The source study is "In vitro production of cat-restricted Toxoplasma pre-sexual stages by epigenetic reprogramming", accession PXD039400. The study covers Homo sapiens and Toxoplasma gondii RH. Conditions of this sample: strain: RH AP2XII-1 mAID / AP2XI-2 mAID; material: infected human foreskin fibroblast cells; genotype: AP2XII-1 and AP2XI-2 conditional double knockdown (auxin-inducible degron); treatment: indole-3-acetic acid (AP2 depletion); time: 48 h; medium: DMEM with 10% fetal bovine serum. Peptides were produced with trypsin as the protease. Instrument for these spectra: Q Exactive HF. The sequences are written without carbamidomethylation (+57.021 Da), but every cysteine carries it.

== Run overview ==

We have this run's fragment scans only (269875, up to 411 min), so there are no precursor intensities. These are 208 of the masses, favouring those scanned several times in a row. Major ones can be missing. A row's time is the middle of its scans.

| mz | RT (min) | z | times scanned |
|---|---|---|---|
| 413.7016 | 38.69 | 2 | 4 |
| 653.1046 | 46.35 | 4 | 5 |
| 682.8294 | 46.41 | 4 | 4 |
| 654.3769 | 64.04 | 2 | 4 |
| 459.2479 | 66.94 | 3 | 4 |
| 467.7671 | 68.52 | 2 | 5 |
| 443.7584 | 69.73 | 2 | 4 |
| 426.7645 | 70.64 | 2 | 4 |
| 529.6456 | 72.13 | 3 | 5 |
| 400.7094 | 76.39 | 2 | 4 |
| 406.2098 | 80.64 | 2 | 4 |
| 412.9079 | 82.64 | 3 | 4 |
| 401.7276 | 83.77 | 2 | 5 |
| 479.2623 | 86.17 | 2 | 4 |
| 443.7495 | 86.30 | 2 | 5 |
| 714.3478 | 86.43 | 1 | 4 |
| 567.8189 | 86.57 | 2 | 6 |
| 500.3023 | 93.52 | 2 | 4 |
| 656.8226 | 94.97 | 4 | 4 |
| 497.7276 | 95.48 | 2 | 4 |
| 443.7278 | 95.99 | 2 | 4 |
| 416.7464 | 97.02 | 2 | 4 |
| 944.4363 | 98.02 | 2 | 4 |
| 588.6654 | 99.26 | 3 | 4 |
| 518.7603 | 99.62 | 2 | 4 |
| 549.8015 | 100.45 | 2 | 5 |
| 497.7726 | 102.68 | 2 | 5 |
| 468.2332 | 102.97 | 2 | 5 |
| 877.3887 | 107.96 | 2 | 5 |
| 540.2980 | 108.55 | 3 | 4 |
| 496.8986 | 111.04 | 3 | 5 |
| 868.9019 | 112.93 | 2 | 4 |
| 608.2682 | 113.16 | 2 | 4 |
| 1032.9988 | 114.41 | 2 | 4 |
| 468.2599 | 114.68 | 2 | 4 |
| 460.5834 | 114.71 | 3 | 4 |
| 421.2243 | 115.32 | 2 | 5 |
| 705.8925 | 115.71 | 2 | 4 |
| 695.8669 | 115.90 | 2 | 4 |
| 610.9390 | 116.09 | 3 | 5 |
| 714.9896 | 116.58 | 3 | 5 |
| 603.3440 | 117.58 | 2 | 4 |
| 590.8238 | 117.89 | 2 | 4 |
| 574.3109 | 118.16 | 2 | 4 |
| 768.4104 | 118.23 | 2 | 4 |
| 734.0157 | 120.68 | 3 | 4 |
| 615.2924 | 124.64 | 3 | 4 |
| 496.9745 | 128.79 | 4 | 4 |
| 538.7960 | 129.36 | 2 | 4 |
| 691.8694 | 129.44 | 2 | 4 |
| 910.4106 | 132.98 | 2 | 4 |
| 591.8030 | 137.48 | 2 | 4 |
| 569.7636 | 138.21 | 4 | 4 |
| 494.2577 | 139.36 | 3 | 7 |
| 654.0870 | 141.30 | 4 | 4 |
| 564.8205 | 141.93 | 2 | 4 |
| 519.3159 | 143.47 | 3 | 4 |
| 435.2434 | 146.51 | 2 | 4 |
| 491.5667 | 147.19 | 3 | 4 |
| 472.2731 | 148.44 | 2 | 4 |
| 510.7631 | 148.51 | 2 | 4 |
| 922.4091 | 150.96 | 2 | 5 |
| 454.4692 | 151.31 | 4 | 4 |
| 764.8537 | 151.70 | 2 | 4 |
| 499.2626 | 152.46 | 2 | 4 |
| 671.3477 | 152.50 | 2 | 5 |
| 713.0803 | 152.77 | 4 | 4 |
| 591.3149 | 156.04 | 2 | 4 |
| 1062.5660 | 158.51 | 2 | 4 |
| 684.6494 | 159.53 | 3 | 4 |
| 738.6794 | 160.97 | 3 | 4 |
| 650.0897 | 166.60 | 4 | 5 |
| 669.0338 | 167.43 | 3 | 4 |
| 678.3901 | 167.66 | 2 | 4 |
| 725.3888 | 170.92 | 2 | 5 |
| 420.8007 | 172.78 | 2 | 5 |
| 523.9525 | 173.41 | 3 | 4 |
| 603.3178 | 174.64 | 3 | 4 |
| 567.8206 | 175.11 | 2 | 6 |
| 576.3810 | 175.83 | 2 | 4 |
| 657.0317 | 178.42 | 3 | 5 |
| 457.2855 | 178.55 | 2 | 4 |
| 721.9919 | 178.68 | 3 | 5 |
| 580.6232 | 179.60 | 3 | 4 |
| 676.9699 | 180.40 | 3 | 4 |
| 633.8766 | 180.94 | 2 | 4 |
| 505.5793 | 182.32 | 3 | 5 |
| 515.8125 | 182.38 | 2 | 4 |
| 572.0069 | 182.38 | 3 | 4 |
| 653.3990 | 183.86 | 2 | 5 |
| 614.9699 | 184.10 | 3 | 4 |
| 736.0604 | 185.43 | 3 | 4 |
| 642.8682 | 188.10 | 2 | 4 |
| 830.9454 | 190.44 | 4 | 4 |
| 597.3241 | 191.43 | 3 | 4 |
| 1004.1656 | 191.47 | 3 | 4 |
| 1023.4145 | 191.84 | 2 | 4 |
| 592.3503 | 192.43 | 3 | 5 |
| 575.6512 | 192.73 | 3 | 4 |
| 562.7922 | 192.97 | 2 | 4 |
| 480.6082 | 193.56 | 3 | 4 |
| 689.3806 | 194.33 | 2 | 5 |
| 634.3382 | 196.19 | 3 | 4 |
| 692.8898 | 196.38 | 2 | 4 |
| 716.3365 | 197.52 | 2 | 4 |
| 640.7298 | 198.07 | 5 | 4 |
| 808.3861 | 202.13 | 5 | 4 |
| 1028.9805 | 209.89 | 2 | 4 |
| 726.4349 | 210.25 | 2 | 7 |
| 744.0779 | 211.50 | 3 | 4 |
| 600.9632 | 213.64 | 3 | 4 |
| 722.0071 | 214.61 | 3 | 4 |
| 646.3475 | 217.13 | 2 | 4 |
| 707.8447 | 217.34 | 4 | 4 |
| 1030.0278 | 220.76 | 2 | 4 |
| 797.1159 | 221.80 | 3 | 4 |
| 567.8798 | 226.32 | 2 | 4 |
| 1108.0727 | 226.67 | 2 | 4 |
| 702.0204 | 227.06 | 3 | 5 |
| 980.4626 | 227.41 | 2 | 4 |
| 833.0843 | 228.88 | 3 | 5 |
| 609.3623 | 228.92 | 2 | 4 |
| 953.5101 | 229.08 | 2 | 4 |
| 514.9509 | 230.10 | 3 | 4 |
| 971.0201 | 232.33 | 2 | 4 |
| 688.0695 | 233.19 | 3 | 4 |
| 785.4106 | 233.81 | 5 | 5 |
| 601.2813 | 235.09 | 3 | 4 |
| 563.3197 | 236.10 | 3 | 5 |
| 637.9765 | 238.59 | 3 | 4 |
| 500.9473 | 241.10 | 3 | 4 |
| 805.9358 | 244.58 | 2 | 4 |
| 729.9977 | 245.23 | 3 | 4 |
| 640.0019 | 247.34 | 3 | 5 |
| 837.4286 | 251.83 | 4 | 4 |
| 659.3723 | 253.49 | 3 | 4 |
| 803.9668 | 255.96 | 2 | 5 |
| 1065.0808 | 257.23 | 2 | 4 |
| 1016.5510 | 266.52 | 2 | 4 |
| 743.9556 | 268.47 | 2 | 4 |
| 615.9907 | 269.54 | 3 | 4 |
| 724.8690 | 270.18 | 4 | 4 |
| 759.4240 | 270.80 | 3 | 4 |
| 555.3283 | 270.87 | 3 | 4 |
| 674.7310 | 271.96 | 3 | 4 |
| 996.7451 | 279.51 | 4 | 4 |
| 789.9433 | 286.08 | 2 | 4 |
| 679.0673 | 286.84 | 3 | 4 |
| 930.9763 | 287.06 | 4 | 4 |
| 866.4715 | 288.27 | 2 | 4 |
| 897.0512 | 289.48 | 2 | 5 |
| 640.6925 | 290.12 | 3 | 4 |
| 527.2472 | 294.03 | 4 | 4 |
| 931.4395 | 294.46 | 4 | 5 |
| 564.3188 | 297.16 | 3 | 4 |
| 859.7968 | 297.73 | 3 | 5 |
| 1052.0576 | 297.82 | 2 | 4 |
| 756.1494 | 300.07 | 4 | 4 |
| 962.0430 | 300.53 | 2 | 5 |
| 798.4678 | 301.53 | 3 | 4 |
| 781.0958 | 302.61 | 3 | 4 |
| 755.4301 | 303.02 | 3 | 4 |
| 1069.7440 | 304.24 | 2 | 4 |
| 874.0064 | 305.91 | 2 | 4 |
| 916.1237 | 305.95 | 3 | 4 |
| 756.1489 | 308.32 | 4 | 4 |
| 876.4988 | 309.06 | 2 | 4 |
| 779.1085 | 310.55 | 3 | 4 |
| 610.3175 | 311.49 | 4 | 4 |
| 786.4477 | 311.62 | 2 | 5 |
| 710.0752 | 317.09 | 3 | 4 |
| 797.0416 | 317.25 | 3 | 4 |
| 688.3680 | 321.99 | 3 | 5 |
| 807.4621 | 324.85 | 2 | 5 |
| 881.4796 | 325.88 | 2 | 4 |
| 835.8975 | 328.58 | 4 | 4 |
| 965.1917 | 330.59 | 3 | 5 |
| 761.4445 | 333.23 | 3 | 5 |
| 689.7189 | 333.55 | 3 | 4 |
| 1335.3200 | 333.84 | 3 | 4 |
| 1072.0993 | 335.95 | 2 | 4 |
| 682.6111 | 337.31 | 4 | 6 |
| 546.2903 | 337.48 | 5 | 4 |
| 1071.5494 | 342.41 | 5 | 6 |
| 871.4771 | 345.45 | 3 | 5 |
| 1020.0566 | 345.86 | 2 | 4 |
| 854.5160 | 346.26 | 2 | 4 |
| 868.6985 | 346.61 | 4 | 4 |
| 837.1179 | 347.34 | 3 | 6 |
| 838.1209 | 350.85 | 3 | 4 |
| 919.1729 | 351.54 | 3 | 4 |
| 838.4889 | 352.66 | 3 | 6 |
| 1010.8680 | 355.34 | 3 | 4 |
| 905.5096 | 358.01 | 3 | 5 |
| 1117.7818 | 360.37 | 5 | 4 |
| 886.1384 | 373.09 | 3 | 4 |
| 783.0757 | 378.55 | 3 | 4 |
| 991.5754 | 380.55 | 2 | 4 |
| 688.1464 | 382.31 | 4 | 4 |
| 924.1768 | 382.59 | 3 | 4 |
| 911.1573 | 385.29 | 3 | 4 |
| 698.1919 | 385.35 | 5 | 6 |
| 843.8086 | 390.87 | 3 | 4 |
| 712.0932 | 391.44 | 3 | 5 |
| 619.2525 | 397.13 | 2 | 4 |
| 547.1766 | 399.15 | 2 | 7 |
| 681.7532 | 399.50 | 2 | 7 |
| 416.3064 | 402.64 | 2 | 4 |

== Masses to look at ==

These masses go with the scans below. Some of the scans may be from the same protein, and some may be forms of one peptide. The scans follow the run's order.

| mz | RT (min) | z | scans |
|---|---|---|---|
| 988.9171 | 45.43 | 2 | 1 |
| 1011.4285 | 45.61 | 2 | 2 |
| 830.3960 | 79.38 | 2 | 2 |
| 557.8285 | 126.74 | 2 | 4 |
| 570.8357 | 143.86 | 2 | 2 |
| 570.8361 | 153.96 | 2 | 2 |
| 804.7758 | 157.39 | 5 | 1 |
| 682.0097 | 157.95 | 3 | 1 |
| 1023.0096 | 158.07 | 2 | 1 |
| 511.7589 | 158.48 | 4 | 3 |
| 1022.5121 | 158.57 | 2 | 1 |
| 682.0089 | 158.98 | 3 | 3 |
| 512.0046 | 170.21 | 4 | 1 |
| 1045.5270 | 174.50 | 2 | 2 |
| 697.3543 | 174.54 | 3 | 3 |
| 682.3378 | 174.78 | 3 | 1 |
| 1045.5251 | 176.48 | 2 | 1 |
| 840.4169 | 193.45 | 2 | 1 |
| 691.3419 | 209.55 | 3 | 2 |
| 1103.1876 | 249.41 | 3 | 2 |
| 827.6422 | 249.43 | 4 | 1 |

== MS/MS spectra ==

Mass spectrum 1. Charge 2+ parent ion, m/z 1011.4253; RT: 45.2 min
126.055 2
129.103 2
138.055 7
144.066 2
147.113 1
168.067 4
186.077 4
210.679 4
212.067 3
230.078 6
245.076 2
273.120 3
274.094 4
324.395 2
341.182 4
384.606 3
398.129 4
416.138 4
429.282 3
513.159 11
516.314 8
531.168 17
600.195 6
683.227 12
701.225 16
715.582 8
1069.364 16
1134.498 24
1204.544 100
ID: [Formyl]-SNADDSTVADEEDESKPGK (0.25); S[Formyl]NADDSTVADEEDESKPGK (0.10)
The fragments leave the site open.
Ion assignments for the leading candidate: y1-H2O 129.103; y1 147.113; b2-H2O 212.067; b2 230.078; internal-DE 245.076; a3 273.120; b4-H2O 398.129; b4 416.138; y4 429.282; b5-H2O 513.159; y5 516.314; b5 531.168; b6-H2O 600.195; y11 1204.544

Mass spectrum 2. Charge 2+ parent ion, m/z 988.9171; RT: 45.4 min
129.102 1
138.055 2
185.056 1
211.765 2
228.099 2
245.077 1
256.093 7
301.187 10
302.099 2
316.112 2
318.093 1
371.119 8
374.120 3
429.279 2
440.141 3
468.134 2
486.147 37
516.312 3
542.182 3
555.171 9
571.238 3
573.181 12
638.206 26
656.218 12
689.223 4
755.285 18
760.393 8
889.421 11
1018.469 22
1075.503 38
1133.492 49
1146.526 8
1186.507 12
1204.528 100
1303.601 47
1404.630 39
ID: SN[Ammonia-loss]ADDSTVADEEDESKPGK (0.70)
Ion assignments: y1-H2O 129.102; b2 185.056; a3 228.099; internal-DE 245.077; b3 256.093; y3 301.187; internal-ADD 302.099; internal-ADE 316.112; internal-DDS 318.093; b4 371.119; internal-DEE 374.120; y4 429.279; b5-H2O 468.134; b5 486.147; y5 516.312; b6-H2O 555.171; b6 573.181; b7-H2O 656.218; b8-H2O 755.285; y7 760.393; y8 889.421; y9 1018.469; y10 1133.492; y11-H2O 1186.507; y11 1204.528; y12 1303.601; y13 1404.630

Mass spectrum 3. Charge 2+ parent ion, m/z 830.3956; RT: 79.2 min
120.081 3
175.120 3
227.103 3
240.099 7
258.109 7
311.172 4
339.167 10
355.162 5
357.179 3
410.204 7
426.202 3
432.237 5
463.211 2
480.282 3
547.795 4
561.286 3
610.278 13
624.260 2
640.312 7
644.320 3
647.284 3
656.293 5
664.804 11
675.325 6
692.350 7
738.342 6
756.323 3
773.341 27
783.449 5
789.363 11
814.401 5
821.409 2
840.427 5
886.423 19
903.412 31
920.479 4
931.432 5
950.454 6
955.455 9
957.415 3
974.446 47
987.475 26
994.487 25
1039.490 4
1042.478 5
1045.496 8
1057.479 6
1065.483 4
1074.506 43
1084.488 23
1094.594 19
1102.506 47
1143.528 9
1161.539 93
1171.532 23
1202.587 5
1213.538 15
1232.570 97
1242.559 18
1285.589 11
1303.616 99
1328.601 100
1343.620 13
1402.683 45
ID: EQVAASSTLYFQCR (0.99)
Ion assignments: imm F 120.081; y1 175.120; b2-H2O 240.099; b2 258.109; b3-H2O 339.167; b3 357.179; b4-H2O 410.204; y3 463.211; y4 610.278; b7-NH3 656.293; y5-NH3 756.323; y5 773.341; y6 886.423; y7 987.475; y8-NH3 1057.479; y8 1074.506; y9-H2O 1143.528; y9 1161.539; y10 1232.570; y11 1303.616; y12 1402.683

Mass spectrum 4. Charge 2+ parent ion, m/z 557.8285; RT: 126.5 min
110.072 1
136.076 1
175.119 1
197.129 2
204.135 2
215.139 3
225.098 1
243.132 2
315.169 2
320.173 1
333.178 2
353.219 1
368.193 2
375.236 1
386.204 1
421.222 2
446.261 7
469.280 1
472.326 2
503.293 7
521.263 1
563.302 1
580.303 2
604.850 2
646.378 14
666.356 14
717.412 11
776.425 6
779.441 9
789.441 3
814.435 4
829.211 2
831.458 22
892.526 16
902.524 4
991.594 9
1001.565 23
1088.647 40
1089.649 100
ID: LGLNASLLEGK (0.99)
Ion assignments: y2 204.135; y3-H2O 315.169; y3 333.178; internal-LNAS 386.204; y4 446.261; b5 469.280; y6 646.378; y7 717.412; y8-NH3 814.435; y8 831.458; y10 1001.565
Looks chimeric with: LEISHPVILYQTVR (3+), giving y1 175.119; b2 243.132; y3 375.236; y4 503.293; y5 666.356; y6 779.441; y7 892.526; y8 991.594; y9 1088.647

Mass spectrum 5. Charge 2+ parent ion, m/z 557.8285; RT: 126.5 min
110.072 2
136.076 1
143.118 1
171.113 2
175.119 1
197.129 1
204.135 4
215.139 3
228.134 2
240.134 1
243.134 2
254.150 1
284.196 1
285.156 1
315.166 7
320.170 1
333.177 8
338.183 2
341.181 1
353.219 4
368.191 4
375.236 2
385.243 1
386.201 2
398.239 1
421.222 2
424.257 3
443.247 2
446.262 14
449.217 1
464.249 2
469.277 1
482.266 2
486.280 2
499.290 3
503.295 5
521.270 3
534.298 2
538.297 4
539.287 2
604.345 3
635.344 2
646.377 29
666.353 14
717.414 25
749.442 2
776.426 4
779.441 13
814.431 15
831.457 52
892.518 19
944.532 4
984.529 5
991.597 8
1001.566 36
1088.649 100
The same precursor as scan 4 and at about the same time. Shared peaks include scan 4's b5, y2, y3, y4, y6, y7, y8 and y10.
ID: LGLNASLLEGK (0.99)
Ion assignments: a2 143.118; b2 171.113; y2 204.135; internal-LN 228.134; b3 284.196; internal-GLN 285.156; y3-H2O 315.166; y3 333.177; internal-ASLL 385.243; internal-LNAS 386.201; b4 398.239; y4 446.262; b5 469.277; b6-H2O 538.297; b6-NH3 539.287; y6 646.377; y7 717.414; y8-NH3 814.431; y8 831.457; y9 944.532; y10-NH3 984.529; y10 1001.566
Looks chimeric with: LEISHPVILYQTVR (3+), giving y1 175.119; b2 243.134; y3 375.236; b4 443.247; y4 503.295; y5 666.353; b7 776.426; y6 779.441; y8 991.597; y9 1088.649

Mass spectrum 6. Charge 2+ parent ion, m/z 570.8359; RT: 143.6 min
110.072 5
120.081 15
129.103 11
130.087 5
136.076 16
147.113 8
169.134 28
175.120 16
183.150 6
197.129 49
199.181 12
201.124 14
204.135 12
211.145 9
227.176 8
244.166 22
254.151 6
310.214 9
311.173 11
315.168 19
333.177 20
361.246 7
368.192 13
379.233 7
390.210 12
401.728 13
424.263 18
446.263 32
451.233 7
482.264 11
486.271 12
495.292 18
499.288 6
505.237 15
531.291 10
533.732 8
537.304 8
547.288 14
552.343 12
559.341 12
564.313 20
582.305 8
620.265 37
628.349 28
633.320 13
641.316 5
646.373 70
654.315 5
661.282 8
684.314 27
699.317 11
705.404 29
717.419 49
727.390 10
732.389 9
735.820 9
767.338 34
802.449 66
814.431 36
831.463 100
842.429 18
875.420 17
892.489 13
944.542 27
Against scan 4, the neutral mass is about 26.01 Da heavier. Shared peaks include scan 4's y2, y3, y4, y6, y7 and y8. Shifted by that mass: that scan's b5 to 495.292.
ID: [Delta:H(2)C(2)]-LGLNASLLEGK (0.90)
Ion assignments: y1-H2O 129.103; y1-NH3 130.087; y1 147.113; a2 169.134; b2 197.129; internal-LL-CO 199.181; internal-SL 201.124; y2 204.135; internal-LL 227.176; b3 310.214; y3-H2O 315.168; y3 333.177; b4 424.263; y4 446.263; b5 495.292; y5 559.341; b6-H2O 564.313; y6 646.373; y7 717.419; y8-NH3 814.431; y8 831.463; y9 944.542

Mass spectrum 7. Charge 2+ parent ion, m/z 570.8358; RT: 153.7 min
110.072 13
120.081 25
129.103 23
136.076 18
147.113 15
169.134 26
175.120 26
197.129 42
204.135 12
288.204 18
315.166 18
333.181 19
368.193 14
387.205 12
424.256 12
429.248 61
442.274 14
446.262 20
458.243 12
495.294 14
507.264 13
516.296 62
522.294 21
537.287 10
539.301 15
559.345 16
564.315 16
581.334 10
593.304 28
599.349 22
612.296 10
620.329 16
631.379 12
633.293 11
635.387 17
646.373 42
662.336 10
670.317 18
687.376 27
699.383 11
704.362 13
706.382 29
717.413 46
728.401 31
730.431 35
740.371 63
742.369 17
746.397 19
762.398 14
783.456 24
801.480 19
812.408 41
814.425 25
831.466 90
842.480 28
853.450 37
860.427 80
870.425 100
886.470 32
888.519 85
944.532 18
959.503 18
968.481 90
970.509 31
Same precursor as scan 6, but 10 min later. Shared peaks include scan 6's y2, y3, y4, y5, y6, y7, y8 and y9.
ID: [Delta:H(2)C(2)]-LGLNASLLEGK (0.85)
Ion assignments: y1-H2O 129.103; y1 147.113; a2 169.134; b2 197.129; y2 204.135; y3-H2O 315.166; y3 333.181; b4 424.256; y4 446.262; b5 495.294; y5 559.345; b6-H2O 564.315; y6 646.373; y7 717.413; y8-NH3 814.425; y8 831.466; y9 944.532

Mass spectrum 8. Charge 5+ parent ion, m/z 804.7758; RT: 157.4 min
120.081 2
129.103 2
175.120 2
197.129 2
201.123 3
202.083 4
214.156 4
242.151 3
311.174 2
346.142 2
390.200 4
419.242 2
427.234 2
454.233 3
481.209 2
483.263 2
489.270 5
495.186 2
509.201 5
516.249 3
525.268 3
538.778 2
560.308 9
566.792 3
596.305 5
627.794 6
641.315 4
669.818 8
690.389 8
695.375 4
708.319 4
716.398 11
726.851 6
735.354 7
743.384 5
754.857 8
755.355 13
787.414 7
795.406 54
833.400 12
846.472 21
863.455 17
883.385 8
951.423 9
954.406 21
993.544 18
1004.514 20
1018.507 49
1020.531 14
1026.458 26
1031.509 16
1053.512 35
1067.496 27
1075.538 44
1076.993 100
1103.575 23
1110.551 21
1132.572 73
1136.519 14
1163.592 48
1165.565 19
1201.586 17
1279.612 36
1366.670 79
ID: SNADDSTVADEEDESKPGKLHNDLIHCAFQVAAYGSK with an M+1 precursor (0.85)
Ion assignments: imm F 120.081; y1-H2O 129.103; b2 202.083; y4 454.233; y5 525.268; y6 596.305; y12++ 669.818; y7 695.375; y28+++ 1053.512; y21++ 1163.592

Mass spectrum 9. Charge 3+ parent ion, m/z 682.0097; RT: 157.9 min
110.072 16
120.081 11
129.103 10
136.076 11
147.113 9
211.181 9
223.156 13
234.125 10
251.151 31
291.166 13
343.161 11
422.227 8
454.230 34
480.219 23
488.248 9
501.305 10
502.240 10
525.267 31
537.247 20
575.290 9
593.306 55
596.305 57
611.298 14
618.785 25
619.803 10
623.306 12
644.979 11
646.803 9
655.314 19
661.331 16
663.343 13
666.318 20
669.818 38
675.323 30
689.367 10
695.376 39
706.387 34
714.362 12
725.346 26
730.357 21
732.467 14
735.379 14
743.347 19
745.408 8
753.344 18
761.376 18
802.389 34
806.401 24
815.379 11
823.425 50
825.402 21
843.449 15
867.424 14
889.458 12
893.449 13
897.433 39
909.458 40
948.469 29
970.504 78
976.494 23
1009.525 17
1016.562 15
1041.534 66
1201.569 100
ID: LHNDLIHCAFQVAAYGSK (0.99)
Ion assignments: imm H 110.072; imm F 120.081; y1-H2O 129.103; imm Y 136.076; y1 147.113; a2 223.156; b2 251.151; y3 291.166; internal-NDL 343.161; b7++ 422.227; y4 454.230; b4 480.219; b8++ 502.240; y5 525.267; b5-H2O 575.290; b5 593.306; y6 596.305; b10++ 611.298; b11-H2O++ 666.318; y12++ 669.818; b11++ 675.323; b6-NH3 689.367; y7 695.376; b6 706.387; y8-NH3 806.401; y8 823.425; b7 843.449; y16++ 897.433; y9 970.504; y10 1041.534; y11 1201.569

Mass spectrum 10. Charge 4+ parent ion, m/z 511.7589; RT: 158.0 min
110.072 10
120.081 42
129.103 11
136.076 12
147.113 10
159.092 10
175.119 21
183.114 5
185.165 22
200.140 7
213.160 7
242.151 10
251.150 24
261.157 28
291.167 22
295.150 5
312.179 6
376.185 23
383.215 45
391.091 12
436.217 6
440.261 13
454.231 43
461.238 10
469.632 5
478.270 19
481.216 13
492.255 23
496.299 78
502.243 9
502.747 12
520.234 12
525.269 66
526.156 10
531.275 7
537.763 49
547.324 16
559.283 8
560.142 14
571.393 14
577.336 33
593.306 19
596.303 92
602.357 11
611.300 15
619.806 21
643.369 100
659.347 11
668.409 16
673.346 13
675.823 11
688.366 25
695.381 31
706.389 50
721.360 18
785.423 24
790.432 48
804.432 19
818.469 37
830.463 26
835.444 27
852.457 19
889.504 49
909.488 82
The same neutral mass as scan 9, in a different charge state and at about the same time. Shared peaks include that scan's b8++, b10++, y1, y3, y4, y5, y6 and y7.
ID: LHNDLIHCAFQVAAYGSK (0.99)
Ion assignments: imm H 110.072; imm F 120.081; y1-H2O 129.103; imm Y 136.076; y1 147.113; internal-VAA 242.151; b2 251.150; y3 291.167; y4-H2O 436.217; y4 454.231; b8++ 502.243; y5 525.269; b9++ 537.763; b5 593.306; y6 596.303; b10++ 611.300; y7 695.381; b6 706.389
Looks chimeric with: WCDDYFFIAHR (3+), giving y1 175.119; y2 312.179; y3 383.215; y4 496.299; y5 643.369; y6 790.432

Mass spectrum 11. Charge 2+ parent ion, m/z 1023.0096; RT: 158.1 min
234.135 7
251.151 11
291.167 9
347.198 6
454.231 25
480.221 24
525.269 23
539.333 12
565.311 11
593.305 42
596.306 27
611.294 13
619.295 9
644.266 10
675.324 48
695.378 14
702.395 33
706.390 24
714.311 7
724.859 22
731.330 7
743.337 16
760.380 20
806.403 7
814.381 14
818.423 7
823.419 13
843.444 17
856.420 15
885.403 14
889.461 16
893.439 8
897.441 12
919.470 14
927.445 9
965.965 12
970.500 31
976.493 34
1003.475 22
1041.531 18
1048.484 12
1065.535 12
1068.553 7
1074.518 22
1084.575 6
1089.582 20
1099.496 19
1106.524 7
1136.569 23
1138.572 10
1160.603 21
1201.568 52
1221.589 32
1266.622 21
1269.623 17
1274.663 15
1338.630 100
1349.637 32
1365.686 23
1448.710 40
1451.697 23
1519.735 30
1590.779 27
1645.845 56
ID: LHNDLIHCAFQVAAYGSK with an M+1 precursor (0.99)
Ion assignments: b2 251.151; y3 291.167; y4 454.231; b4 480.221; y5 525.269; a5 565.311; b5 593.305; y6 596.306; b10++ 611.294; b11++ 675.324; y7 695.378; b6 706.390; b12++ 724.859; b13++ 760.380; y8-NH3 806.403; b7 843.444; y16++ 897.441; y17++ 965.965; y9 970.500; b8 1003.475; y10 1041.531; b9 1074.518; y11 1201.568; b10 1221.589; y12 1338.630; b11 1349.637; b12 1448.710; y13 1451.697; b13 1519.735; b14 1590.779

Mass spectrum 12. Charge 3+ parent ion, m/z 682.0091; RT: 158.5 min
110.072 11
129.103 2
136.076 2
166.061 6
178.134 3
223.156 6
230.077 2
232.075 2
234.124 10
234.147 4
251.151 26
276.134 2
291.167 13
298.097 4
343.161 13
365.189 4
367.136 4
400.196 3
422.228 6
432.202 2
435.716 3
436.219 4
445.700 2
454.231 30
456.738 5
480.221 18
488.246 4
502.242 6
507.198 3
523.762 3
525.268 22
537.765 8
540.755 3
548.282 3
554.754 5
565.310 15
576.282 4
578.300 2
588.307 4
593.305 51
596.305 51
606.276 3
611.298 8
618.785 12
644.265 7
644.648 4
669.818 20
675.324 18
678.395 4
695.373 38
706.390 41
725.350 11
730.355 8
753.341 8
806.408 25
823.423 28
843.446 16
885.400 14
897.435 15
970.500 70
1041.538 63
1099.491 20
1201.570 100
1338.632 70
The same neutral mass as scan 10, at another charge and at about the same time. The peaks in common include that scan's b8++, b9++, b10++, y3, y4, y5, y6 and y7.
ID: LHNDLIHCAFQVAAYGSK (0.99)
Ion assignments: imm H 110.072; y1-H2O 129.103; imm Y 136.076; a2 223.156; internal-ND 230.077; internal-CA 232.075; y2 234.147; b2 251.151; internal-FQ 276.134; y3 291.167; internal-HC 298.097; internal-NDL 343.161; internal-HND 367.136; b7++ 422.228; y4-H2O 436.219; y4 454.231; b4 480.221; b8++ 502.242; y5 525.268; b9++ 537.765; a5 565.310; b5-NH3 576.282; y6-H2O 578.300; b5 593.305; y6 596.305; b10++ 611.298; y12++ 669.818; b11++ 675.324; a6 678.395; y7 695.373; b6 706.390; y8-NH3 806.408; b7 843.446; y16++ 897.435; y9 970.500; y10 1041.538; y11 1201.570; y12 1338.632

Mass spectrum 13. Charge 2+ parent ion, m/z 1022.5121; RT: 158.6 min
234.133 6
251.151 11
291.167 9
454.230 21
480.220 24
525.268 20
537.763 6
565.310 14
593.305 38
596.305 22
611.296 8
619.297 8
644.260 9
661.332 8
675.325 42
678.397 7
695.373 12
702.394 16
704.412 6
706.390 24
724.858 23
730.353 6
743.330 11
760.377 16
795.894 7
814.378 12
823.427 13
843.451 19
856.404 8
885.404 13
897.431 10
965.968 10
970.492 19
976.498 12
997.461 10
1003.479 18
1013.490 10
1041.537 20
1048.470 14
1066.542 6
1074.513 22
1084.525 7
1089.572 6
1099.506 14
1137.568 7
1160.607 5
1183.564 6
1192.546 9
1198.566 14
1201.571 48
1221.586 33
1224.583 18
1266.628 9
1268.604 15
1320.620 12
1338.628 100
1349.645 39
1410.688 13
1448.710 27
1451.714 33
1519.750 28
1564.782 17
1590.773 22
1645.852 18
The same neutral mass as scan 9, at another charge. Shared peaks include scan 9's y5, y6, y7, y8, y9, y10, y11 and y16++.
ID: LHNDLIHCAFQVAAYGSK (0.99)
Ion assignments: b2 251.151; y3 291.167; y4 454.230; b4 480.220; y5 525.268; b9++ 537.763; a5 565.310; b5 593.305; y6 596.305; b10++ 611.296; b11++ 675.325; a6 678.397; y7 695.373; b6 706.390; b12++ 724.858; b13++ 760.377; b14++ 795.894; y8 823.427; b7 843.451; y16++ 897.431; y17++ 965.968; y9 970.492; b8 1003.479; y10 1041.537; b9 1074.513; y11-H2O 1183.564; y11 1201.571; b10 1221.586; y12-H2O 1320.620; y12 1338.628; b11 1349.645; b12 1448.710; y13 1451.714; b13 1519.750; y14 1564.782; b14 1590.773

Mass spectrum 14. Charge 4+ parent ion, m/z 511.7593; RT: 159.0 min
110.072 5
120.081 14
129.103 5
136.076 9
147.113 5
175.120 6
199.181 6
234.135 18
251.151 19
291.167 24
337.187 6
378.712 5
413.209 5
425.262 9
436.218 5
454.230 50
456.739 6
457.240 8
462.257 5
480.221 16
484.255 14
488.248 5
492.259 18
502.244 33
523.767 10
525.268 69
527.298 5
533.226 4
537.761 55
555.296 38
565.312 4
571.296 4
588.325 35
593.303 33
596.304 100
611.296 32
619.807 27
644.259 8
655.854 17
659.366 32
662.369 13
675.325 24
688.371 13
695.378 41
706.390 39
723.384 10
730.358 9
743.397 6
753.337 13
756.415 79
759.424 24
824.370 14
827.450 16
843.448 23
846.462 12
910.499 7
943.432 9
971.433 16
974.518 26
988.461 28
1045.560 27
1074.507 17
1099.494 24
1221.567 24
The same neutral mass as scan 9, in a different charge state. Shared peaks include scan 9's b10++, b11++, y1, y3, y4, y5, y6 and y7.
ID: LHNDLIHCAFQVAAYGSK (0.99)
Ion assignments: imm H 110.072; imm F 120.081; y1-H2O 129.103; imm Y 136.076; y1 147.113; b2 251.151; y3 291.167; y4-H2O 436.218; y4 454.230; b4 480.221; b8++ 502.244; y5 525.268; b9++ 537.761; a5 565.312; b5 593.303; y6 596.304; b10++ 611.296; b11++ 675.325; y7 695.378; b6 706.390; b7 843.448; b9 1074.507

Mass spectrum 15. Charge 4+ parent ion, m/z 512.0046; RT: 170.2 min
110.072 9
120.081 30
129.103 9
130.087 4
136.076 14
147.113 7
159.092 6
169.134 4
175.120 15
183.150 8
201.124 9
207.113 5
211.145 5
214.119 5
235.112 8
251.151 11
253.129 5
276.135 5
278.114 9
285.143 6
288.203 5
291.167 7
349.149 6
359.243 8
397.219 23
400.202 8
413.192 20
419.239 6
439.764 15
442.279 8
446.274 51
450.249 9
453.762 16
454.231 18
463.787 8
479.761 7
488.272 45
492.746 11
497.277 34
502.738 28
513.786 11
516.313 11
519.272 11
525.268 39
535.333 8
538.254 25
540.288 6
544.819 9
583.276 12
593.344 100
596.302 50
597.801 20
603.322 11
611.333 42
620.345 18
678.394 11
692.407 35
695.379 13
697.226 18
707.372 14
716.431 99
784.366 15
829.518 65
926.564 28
Against scan 13, this peptide measures about 0.98 Da heavier. Recurring here: that scan's b2, y3, y4, y5, y6 and y7. Moved by the same mass, divided by the ion's charge: that scan's b6 to 707.372, b9++ to 538.254.
ID: LHN[Deamidated]DLIHCAFQVAAYGSK (0.95)
Ion assignments: imm H 110.072; imm F 120.081; y1-H2O 129.103; y1-NH3 130.087; imm Y 136.076; y1 147.113; b2 251.151; y3 291.167; b3-NH3 349.149; y4 454.231; b8++ 502.738; y5 525.268; b9++ 538.254; y6 596.302; y7 695.379; b6 707.372

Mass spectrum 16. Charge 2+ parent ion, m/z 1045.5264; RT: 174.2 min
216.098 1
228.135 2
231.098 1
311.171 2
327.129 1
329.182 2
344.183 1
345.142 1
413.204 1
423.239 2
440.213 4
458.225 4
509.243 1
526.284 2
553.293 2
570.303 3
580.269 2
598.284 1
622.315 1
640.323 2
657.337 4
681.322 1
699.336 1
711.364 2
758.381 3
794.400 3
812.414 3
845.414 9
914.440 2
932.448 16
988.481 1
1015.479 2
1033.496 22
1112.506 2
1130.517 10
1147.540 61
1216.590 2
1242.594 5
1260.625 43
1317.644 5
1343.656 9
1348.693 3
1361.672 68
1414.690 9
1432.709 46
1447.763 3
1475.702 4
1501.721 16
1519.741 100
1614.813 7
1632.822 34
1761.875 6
ID: LNTELSATLNTSSTSFTFR (0.99)
Ion assignments: internal-NT 216.098; b2 228.135; internal-TE 231.098; b3-H2O 311.171; internal-NTE-H2O 327.129; b3 329.182; internal-TEL 344.183; internal-NTE 345.142; y3 423.239; b4-H2O 440.213; b4 458.225; b5-H2O 553.293; y4 570.303; y5 657.337; b7-H2O 711.364; y6 758.381; b8-H2O 812.414; y7 845.414; y8-H2O 914.440; y8 932.448; y9-H2O 1015.479; y9 1033.496; y10-NH3 1130.517; y10 1147.540; y11 1260.625; y12-H2O 1343.656; y12 1361.672; y13-H2O 1414.690; y13 1432.709; y14-H2O 1501.721; y14 1519.741; y15-H2O 1614.813; y15 1632.822; y16 1761.875

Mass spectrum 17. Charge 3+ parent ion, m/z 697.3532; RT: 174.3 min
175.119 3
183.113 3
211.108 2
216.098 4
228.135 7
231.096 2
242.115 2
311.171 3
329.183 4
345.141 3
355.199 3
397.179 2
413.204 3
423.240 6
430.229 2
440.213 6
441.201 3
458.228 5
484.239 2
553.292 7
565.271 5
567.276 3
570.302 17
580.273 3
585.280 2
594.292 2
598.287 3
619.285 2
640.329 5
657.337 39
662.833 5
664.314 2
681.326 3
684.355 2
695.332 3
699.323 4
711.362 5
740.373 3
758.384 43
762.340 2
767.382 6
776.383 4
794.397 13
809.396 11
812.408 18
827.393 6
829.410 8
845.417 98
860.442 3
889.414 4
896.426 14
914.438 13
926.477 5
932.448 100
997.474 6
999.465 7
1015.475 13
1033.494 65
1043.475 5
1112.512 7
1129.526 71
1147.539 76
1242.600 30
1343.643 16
Same neutral mass as scan 16, in a different charge state and at about the same time. Shared peaks include scan 16's y3, y4, y5, y6, y7, y8, y9 and y10.
ID: LNTELSATLNTSSTSFTFR (0.99)
Ion assignments: y1 175.119; b2-NH3 211.108; internal-NT 216.098; b2 228.135; internal-TE 231.096; b3-H2O 311.171; b3 329.183; internal-NTE 345.141; y3 423.240; a4 430.229; b4-H2O 440.213; b4-NH3 441.201; b4 458.228; y10-H2O++ 565.271; y4 570.302; b6-H2O 640.329; y5 657.337; b7-H2O 711.362; y6-H2O 740.373; y6 758.384; b8-H2O 812.408; y7 845.417; y8-H2O 914.438; b9-NH3 926.477; y8 932.448; y9 1033.494; y10-H2O 1129.526; y10 1147.539

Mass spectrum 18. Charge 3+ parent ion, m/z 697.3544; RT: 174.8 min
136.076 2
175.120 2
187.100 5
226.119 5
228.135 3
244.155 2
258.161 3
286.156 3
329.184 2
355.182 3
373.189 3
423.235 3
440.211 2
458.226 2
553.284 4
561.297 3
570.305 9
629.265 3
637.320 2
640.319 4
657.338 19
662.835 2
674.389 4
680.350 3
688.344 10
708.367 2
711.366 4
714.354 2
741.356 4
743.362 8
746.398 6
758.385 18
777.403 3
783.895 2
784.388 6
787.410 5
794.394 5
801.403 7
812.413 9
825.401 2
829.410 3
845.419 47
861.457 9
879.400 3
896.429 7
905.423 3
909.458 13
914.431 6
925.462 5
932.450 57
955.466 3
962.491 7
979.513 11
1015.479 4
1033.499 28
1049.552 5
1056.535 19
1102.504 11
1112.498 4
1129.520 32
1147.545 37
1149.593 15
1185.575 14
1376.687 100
The same neutral mass as scan 16, at another charge. Recurring here: that scan's y3, y4, y5, y6, y7, y8, y9 and y10.
ID: LNTELSATLNTSSTSFTFR (0.99)
Ion assignments: y1 175.120; b2 228.135; b3 329.184; y3 423.235; b4-H2O 440.211; b4 458.226; y4-NH3 553.284; y4 570.305; y5 657.338; b7-H2O 711.366; y6-NH3 741.356; y6 758.385; b8-H2O 812.413; y7 845.419; y8-H2O 914.431; y8 932.450; y9-H2O 1015.479; y9 1033.499; y10 1147.545

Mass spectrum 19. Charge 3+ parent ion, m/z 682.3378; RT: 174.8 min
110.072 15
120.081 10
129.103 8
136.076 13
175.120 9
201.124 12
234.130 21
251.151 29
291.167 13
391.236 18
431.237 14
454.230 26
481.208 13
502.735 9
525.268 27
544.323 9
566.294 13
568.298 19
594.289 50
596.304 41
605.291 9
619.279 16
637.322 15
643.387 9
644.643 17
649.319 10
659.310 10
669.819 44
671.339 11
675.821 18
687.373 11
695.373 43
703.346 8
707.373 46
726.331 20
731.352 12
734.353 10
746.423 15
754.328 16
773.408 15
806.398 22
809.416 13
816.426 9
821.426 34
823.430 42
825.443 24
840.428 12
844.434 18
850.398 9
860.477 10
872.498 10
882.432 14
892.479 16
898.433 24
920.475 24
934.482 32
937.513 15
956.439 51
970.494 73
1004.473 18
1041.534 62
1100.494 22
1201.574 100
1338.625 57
Same neutral mass as scan 15, in a different charge state, but 5 min later. Shared peaks include scan 15's b2, b6, b8++, y3, y4, y5, y6 and y7.
ID: LHN[Deamidated]DLIHCAFQVAAYGSK (0.98)
Ion assignments: imm H 110.072; imm F 120.081; y1-H2O 129.103; imm Y 136.076; b2 251.151; y3 291.167; y4 454.230; b4 481.208; b8++ 502.735; y5 525.268; a5 566.294; b5 594.289; y6 596.304; y17+++ 644.643; y12++ 669.819; b11++ 675.821; y7 695.373; b6 707.373; y8-NH3 806.398; y8 823.430; b7 844.434; y9 970.494; b8 1004.473; y10 1041.534; y11 1201.574; y12 1338.625

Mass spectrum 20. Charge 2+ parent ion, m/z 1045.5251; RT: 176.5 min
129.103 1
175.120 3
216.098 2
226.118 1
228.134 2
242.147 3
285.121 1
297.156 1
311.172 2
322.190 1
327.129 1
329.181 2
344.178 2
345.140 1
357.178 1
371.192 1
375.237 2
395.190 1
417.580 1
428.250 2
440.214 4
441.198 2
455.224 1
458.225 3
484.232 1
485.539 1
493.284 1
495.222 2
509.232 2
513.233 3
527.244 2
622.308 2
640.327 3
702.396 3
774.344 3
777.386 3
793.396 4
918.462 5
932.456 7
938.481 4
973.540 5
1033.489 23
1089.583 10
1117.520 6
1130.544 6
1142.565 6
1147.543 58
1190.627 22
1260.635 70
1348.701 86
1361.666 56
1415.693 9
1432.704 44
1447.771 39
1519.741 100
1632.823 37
Same neutral mass as scan 17, at another charge, but 2 min later. Shared peaks include scan 17's b2, b3, b4, y1, y8, y9 and y10.
ID: LNTELSATLNTSSTSFTFR (0.99)
Ion assignments: y1 175.120; internal-NT 216.098; b2 228.134; b3-H2O 311.172; y2 322.190; internal-NTE-H2O 327.129; b3 329.181; internal-NTE 345.140; b4-H2O 440.214; b4-NH3 441.198; b4 458.225; y11-NH3++ 622.308; b6-H2O 640.327; y8 932.456; y9 1033.489; y10 1147.543; y11 1260.635; y12 1361.666; b14-H2O 1415.693; y13 1432.704; y14 1519.741; y15 1632.823

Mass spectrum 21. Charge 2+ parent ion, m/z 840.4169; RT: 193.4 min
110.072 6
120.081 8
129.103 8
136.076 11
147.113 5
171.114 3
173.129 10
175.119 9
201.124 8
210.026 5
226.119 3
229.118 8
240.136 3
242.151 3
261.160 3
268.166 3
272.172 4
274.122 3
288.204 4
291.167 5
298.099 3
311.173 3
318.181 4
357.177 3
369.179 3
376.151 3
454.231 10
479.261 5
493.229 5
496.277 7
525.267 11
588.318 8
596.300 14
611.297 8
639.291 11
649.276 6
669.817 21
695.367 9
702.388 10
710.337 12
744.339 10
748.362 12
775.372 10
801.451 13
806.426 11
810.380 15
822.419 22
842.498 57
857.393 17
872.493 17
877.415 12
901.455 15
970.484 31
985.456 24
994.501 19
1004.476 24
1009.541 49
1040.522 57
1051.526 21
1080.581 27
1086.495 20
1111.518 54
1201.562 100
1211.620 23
Relative to scan 12, the neutral mass is about 364.19 Da lighter. Recurring here: scan 12's y3, y4, y5, y6, y7, y9, y11 and y12++. Shifted by that mass, divided by the ion's charge: that scan's b5 to 229.118 (b2 here), b7 to 479.261 (b4 here), b11++ to 493.229 (b8++ here).
ID: DLIHCAFQVAAYGSK (0.99)
Ion assignments: imm H 110.072; imm F 120.081; y1-H2O 129.103; imm Y 136.076; y1 147.113; a2 201.124; b2 229.118; internal-VAA 242.151; y3 291.167; y4 454.231; b4 479.261; b8++ 493.229; y5 525.267; y6 596.300; a5 611.297; b5 639.291; y12++ 669.817; y7 695.367; b6 710.337; b7 857.393; y9 970.484; b8 985.456; y11 1201.562

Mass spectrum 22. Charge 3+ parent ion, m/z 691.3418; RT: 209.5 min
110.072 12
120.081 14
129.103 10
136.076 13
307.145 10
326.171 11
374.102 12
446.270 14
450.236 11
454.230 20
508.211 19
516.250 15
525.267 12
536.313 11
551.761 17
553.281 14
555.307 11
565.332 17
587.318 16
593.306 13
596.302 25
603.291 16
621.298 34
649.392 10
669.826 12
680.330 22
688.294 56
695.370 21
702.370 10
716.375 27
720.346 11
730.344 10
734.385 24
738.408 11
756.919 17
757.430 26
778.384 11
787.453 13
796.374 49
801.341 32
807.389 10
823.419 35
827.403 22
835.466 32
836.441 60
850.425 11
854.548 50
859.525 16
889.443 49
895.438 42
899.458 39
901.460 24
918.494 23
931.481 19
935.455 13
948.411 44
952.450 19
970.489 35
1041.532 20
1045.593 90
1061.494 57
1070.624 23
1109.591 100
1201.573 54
Against scan 13, the neutral mass is about 27.99 Da heavier. Shared peaks include scan 13's y4, y5, y6, y7, y8, y9, y10 and y11. Moved by the same mass, divided by the ion's charge: scan 13's b4 to 508.211, b5 to 621.298, b6 to 734.385, b9++ to 551.761.
ID: [Formyl]-LHNDLIHCAFQVAAYGSK (0.85)
Ion assignments: imm H 110.072; imm F 120.081; y1-H2O 129.103; imm Y 136.076; y4 454.230; b4 508.211; b8++ 516.250; y5 525.267; b9++ 551.761; a5 593.306; y6 596.302; b5-H2O 603.291; b5 621.298; y12++ 669.826; y7 695.370; b6-H2O 716.375; b12-NH3++ 730.344; b6 734.385; y8 823.419; y9 970.489; y10 1041.532; y11 1201.573

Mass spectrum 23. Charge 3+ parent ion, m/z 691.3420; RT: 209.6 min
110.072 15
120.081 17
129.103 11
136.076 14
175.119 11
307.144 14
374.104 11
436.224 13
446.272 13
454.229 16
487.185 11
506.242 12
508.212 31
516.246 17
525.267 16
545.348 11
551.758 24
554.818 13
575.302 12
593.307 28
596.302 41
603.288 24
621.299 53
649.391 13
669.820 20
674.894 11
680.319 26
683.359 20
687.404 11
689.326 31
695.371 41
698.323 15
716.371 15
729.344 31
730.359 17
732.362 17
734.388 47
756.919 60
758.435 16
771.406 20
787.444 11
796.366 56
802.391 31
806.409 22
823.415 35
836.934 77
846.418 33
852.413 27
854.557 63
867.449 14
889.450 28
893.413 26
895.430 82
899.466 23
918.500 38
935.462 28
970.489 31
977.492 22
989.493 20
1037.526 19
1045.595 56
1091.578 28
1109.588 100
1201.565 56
Same precursor as scan 22 and at about the same time. The peaks in common include scan 22's b9++, y4, y5, y6, y7, y9, y11 and y12++.
ID: [Formyl]-LHNDLIHCAFQVAAYGSK (0.85)
Ion assignments: imm H 110.072; imm F 120.081; y1-H2O 129.103; imm Y 136.076; b7++ 436.224; y4 454.229; b4 508.212; b8++ 516.246; y5 525.267; b9++ 551.758; a5 593.307; y6 596.302; b5-H2O 603.288; b5 621.299; y12++ 669.820; b11-H2O++ 680.319; b11++ 689.326; y7 695.371; b6-H2O 716.371; b6 734.388; y8-NH3 806.409; y9 970.489; y11 1201.565

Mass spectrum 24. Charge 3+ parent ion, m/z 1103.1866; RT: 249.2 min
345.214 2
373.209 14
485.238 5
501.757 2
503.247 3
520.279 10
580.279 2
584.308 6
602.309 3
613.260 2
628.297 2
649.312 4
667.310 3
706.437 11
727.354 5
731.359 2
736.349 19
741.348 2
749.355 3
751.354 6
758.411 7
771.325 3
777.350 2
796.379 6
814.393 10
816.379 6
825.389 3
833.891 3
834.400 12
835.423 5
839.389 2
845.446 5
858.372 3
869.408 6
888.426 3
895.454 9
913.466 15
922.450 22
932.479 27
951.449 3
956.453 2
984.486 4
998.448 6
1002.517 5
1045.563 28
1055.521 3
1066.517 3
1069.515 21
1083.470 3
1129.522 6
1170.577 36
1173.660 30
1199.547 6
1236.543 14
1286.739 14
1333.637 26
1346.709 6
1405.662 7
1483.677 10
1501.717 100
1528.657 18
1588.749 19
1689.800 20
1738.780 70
ID: SVTSQVETVAAEASEETSPAYTFSVSEFPEK (0.99)
Ion assignments: y3 373.209; b5-H2O 485.238; b5 503.247; y4 520.279; internal-PAYTF 580.279; b6-H2O 584.308; b6 602.309; y5 649.312; y11++ 667.310; b7 731.359; y6 736.349; y13++ 751.354; b8-H2O 814.393; y7 835.423; b9-H2O 913.466; y8 922.450; b10-H2O 984.486; b10 1002.517; b11-H2O 1055.521; y9 1069.515; y10 1170.577; y11 1333.637; y13 1501.717; y14 1588.749; y15 1689.800

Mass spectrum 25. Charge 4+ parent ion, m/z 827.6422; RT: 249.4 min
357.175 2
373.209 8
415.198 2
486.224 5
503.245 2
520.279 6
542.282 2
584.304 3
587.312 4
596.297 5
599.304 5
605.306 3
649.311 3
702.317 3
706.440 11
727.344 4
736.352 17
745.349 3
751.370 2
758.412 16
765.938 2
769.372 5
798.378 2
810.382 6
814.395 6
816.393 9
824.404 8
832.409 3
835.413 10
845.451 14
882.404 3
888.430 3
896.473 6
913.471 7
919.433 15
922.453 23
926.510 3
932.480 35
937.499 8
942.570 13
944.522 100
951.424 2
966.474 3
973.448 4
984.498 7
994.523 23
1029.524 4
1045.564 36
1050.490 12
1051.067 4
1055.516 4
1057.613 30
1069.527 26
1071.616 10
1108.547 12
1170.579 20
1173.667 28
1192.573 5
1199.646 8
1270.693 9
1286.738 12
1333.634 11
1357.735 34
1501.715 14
The same neutral mass as scan 24, at another charge and at about the same time. Shared peaks include scan 24's y6, y7, y8, y9, y10, y11, y13 and y13++.
ID: SVTSQVETVAAEASEETSPAYTFSVSEFPEK (0.90)
Ion assignments: b4-H2O 357.175; y3 373.209; b5-NH3 486.224; b5 503.245; y4 520.279; b6-H2O 584.304; y5 649.311; y6 736.352; y13++ 751.370; b8-H2O 814.395; b8 832.409; y7 835.413; b9-H2O 913.471; y8 922.453; b10-H2O 984.498; b11-H2O 1055.516; y9 1069.527; y10 1170.579; y11 1333.634; y13 1501.715

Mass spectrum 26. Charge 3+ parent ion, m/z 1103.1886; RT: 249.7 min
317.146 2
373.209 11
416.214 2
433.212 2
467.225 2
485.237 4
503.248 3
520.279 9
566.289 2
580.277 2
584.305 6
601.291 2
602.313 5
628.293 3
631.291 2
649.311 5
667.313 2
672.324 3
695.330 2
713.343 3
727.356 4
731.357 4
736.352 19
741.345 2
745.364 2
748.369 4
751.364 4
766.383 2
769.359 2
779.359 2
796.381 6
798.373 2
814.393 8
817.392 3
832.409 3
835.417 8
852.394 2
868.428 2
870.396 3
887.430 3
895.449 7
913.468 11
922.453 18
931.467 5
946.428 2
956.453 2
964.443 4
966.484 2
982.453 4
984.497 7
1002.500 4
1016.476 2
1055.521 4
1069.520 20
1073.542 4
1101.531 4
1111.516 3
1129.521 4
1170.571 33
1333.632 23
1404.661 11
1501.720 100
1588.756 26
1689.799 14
The same neutral mass as scan 25, at another charge and at about the same time. The peaks in common include that scan's y6, y7, y8, y9, y10, y11, y13 and y13++.
ID: SVTSQVETVAAEASEETSPAYTFSVSEFPEK (0.99)
Ion assignments: internal-TSQ 317.146; y3 373.209; internal-VTSQ 416.214; b5-H2O 485.237; b5 503.248; y4 520.279; internal-PAYTF 580.277; b6-H2O 584.305; b6 602.313; y5 649.311; y11++ 667.313; b7-H2O 713.343; b7 731.357; y6 736.352; y13++ 751.364; b8-H2O 814.393; b8 832.409; y7 835.417; b9-H2O 913.468; y8 922.453; b9 931.467; b10-H2O 984.497; b10 1002.500; b11-H2O 1055.521; y9 1069.520; b11 1073.542; y10 1170.571; y11 1333.632; y12 1404.661; y13 1501.720; y14 1588.756; y15 1689.799

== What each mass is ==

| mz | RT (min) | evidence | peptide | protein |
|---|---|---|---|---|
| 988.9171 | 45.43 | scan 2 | SN[Ammonia-loss]ADDSTVADEEDESKPGK (uncertain) | SAG-related sequence SRS48Q (A0A7J6K071), if the peptide is right |
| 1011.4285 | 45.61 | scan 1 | [Formyl]-SNADDSTVADEEDESKPGK (only a guess) | SAG-related sequence SRS48Q (A0A7J6K071), if the peptide is right |
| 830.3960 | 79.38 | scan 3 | EQVAASSTLYFQCR | SAG-related sequence SRS48Q (A0A7J6K071) |
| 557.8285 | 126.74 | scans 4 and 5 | LGLNASLLEGK | SAG-related sequence SRS48Q (A0A7J6K071) |
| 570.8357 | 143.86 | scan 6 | [Delta:H(2)C(2)]-LGLNASLLEGK | SAG-related sequence SRS48Q (A0A7J6K071) |
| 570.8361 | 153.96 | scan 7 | [Delta:H(2)C(2)]-LGLNASLLEGK | SAG-related sequence SRS48Q (A0A7J6K071) |
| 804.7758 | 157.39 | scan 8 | SNADDSTVADEEDESKPGKLHNDLIHCAFQVAAYGSK with an M+1 precursor | SAG-related sequence SRS48Q (A0A7J6K071) |
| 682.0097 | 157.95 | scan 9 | LHNDLIHCAFQVAAYGSK | SAG-related sequence SRS48Q (A0A7J6K071) |
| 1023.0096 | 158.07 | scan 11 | LHNDLIHCAFQVAAYGSK with an M+1 precursor | SAG-related sequence SRS48Q (A0A7J6K071) |
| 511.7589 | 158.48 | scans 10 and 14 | LHNDLIHCAFQVAAYGSK | SAG-related sequence SRS48Q (A0A7J6K071) |
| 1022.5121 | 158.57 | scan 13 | LHNDLIHCAFQVAAYGSK | SAG-related sequence SRS48Q (A0A7J6K071) |
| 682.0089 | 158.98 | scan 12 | LHNDLIHCAFQVAAYGSK | SAG-related sequence SRS48Q (A0A7J6K071) |
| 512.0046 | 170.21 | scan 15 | LHN[Deamidated]DLIHCAFQVAAYGSK | SAG-related sequence SRS48Q (A0A7J6K071) |
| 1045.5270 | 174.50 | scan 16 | LNTELSATLNTSSTSFTFR | SAG-related sequence SRS48Q (A0A7J6K071) |
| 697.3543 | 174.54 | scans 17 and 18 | LNTELSATLNTSSTSFTFR | SAG-related sequence SRS48Q (A0A7J6K071) |
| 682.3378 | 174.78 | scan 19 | LHN[Deamidated]DLIHCAFQVAAYGSK | SAG-related sequence SRS48Q (A0A7J6K071) |
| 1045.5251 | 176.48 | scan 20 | LNTELSATLNTSSTSFTFR | SAG-related sequence SRS48Q (A0A7J6K071) |
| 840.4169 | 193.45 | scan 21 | DLIHCAFQVAAYGSK | SAG-related sequence SRS48Q (A0A7J6K071) |
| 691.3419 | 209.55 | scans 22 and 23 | [Formyl]-LHNDLIHCAFQVAAYGSK | SAG-related sequence SRS48Q (A0A7J6K071) |
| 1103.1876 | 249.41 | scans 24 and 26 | SVTSQVETVAAEASEETSPAYTFSVSEFPEK | SAG-related sequence SRS48Q (A0A7J6K071) |
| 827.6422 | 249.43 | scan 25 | SVTSQVETVAAEASEETSPAYTFSVSEFPEK | SAG-related sequence SRS48Q (A0A7J6K071) |

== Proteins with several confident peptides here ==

- Scans 3, 4, 5, 6, 7, 8, 9, 10, 11, 12, 13, 14, 15, 16, 17, 18, 19, 20, 21, 22, 23, 24, 25 and 26: 7 peptides of SAG-related sequence SRS48Q (TGRH88_038610, A0A7J6K071, Toxoplasma gondii). These scans cover residues 139-152, 160-196, 210-228 and 258-299 of its 370 residues. Scans 1 and 2 may belong here too.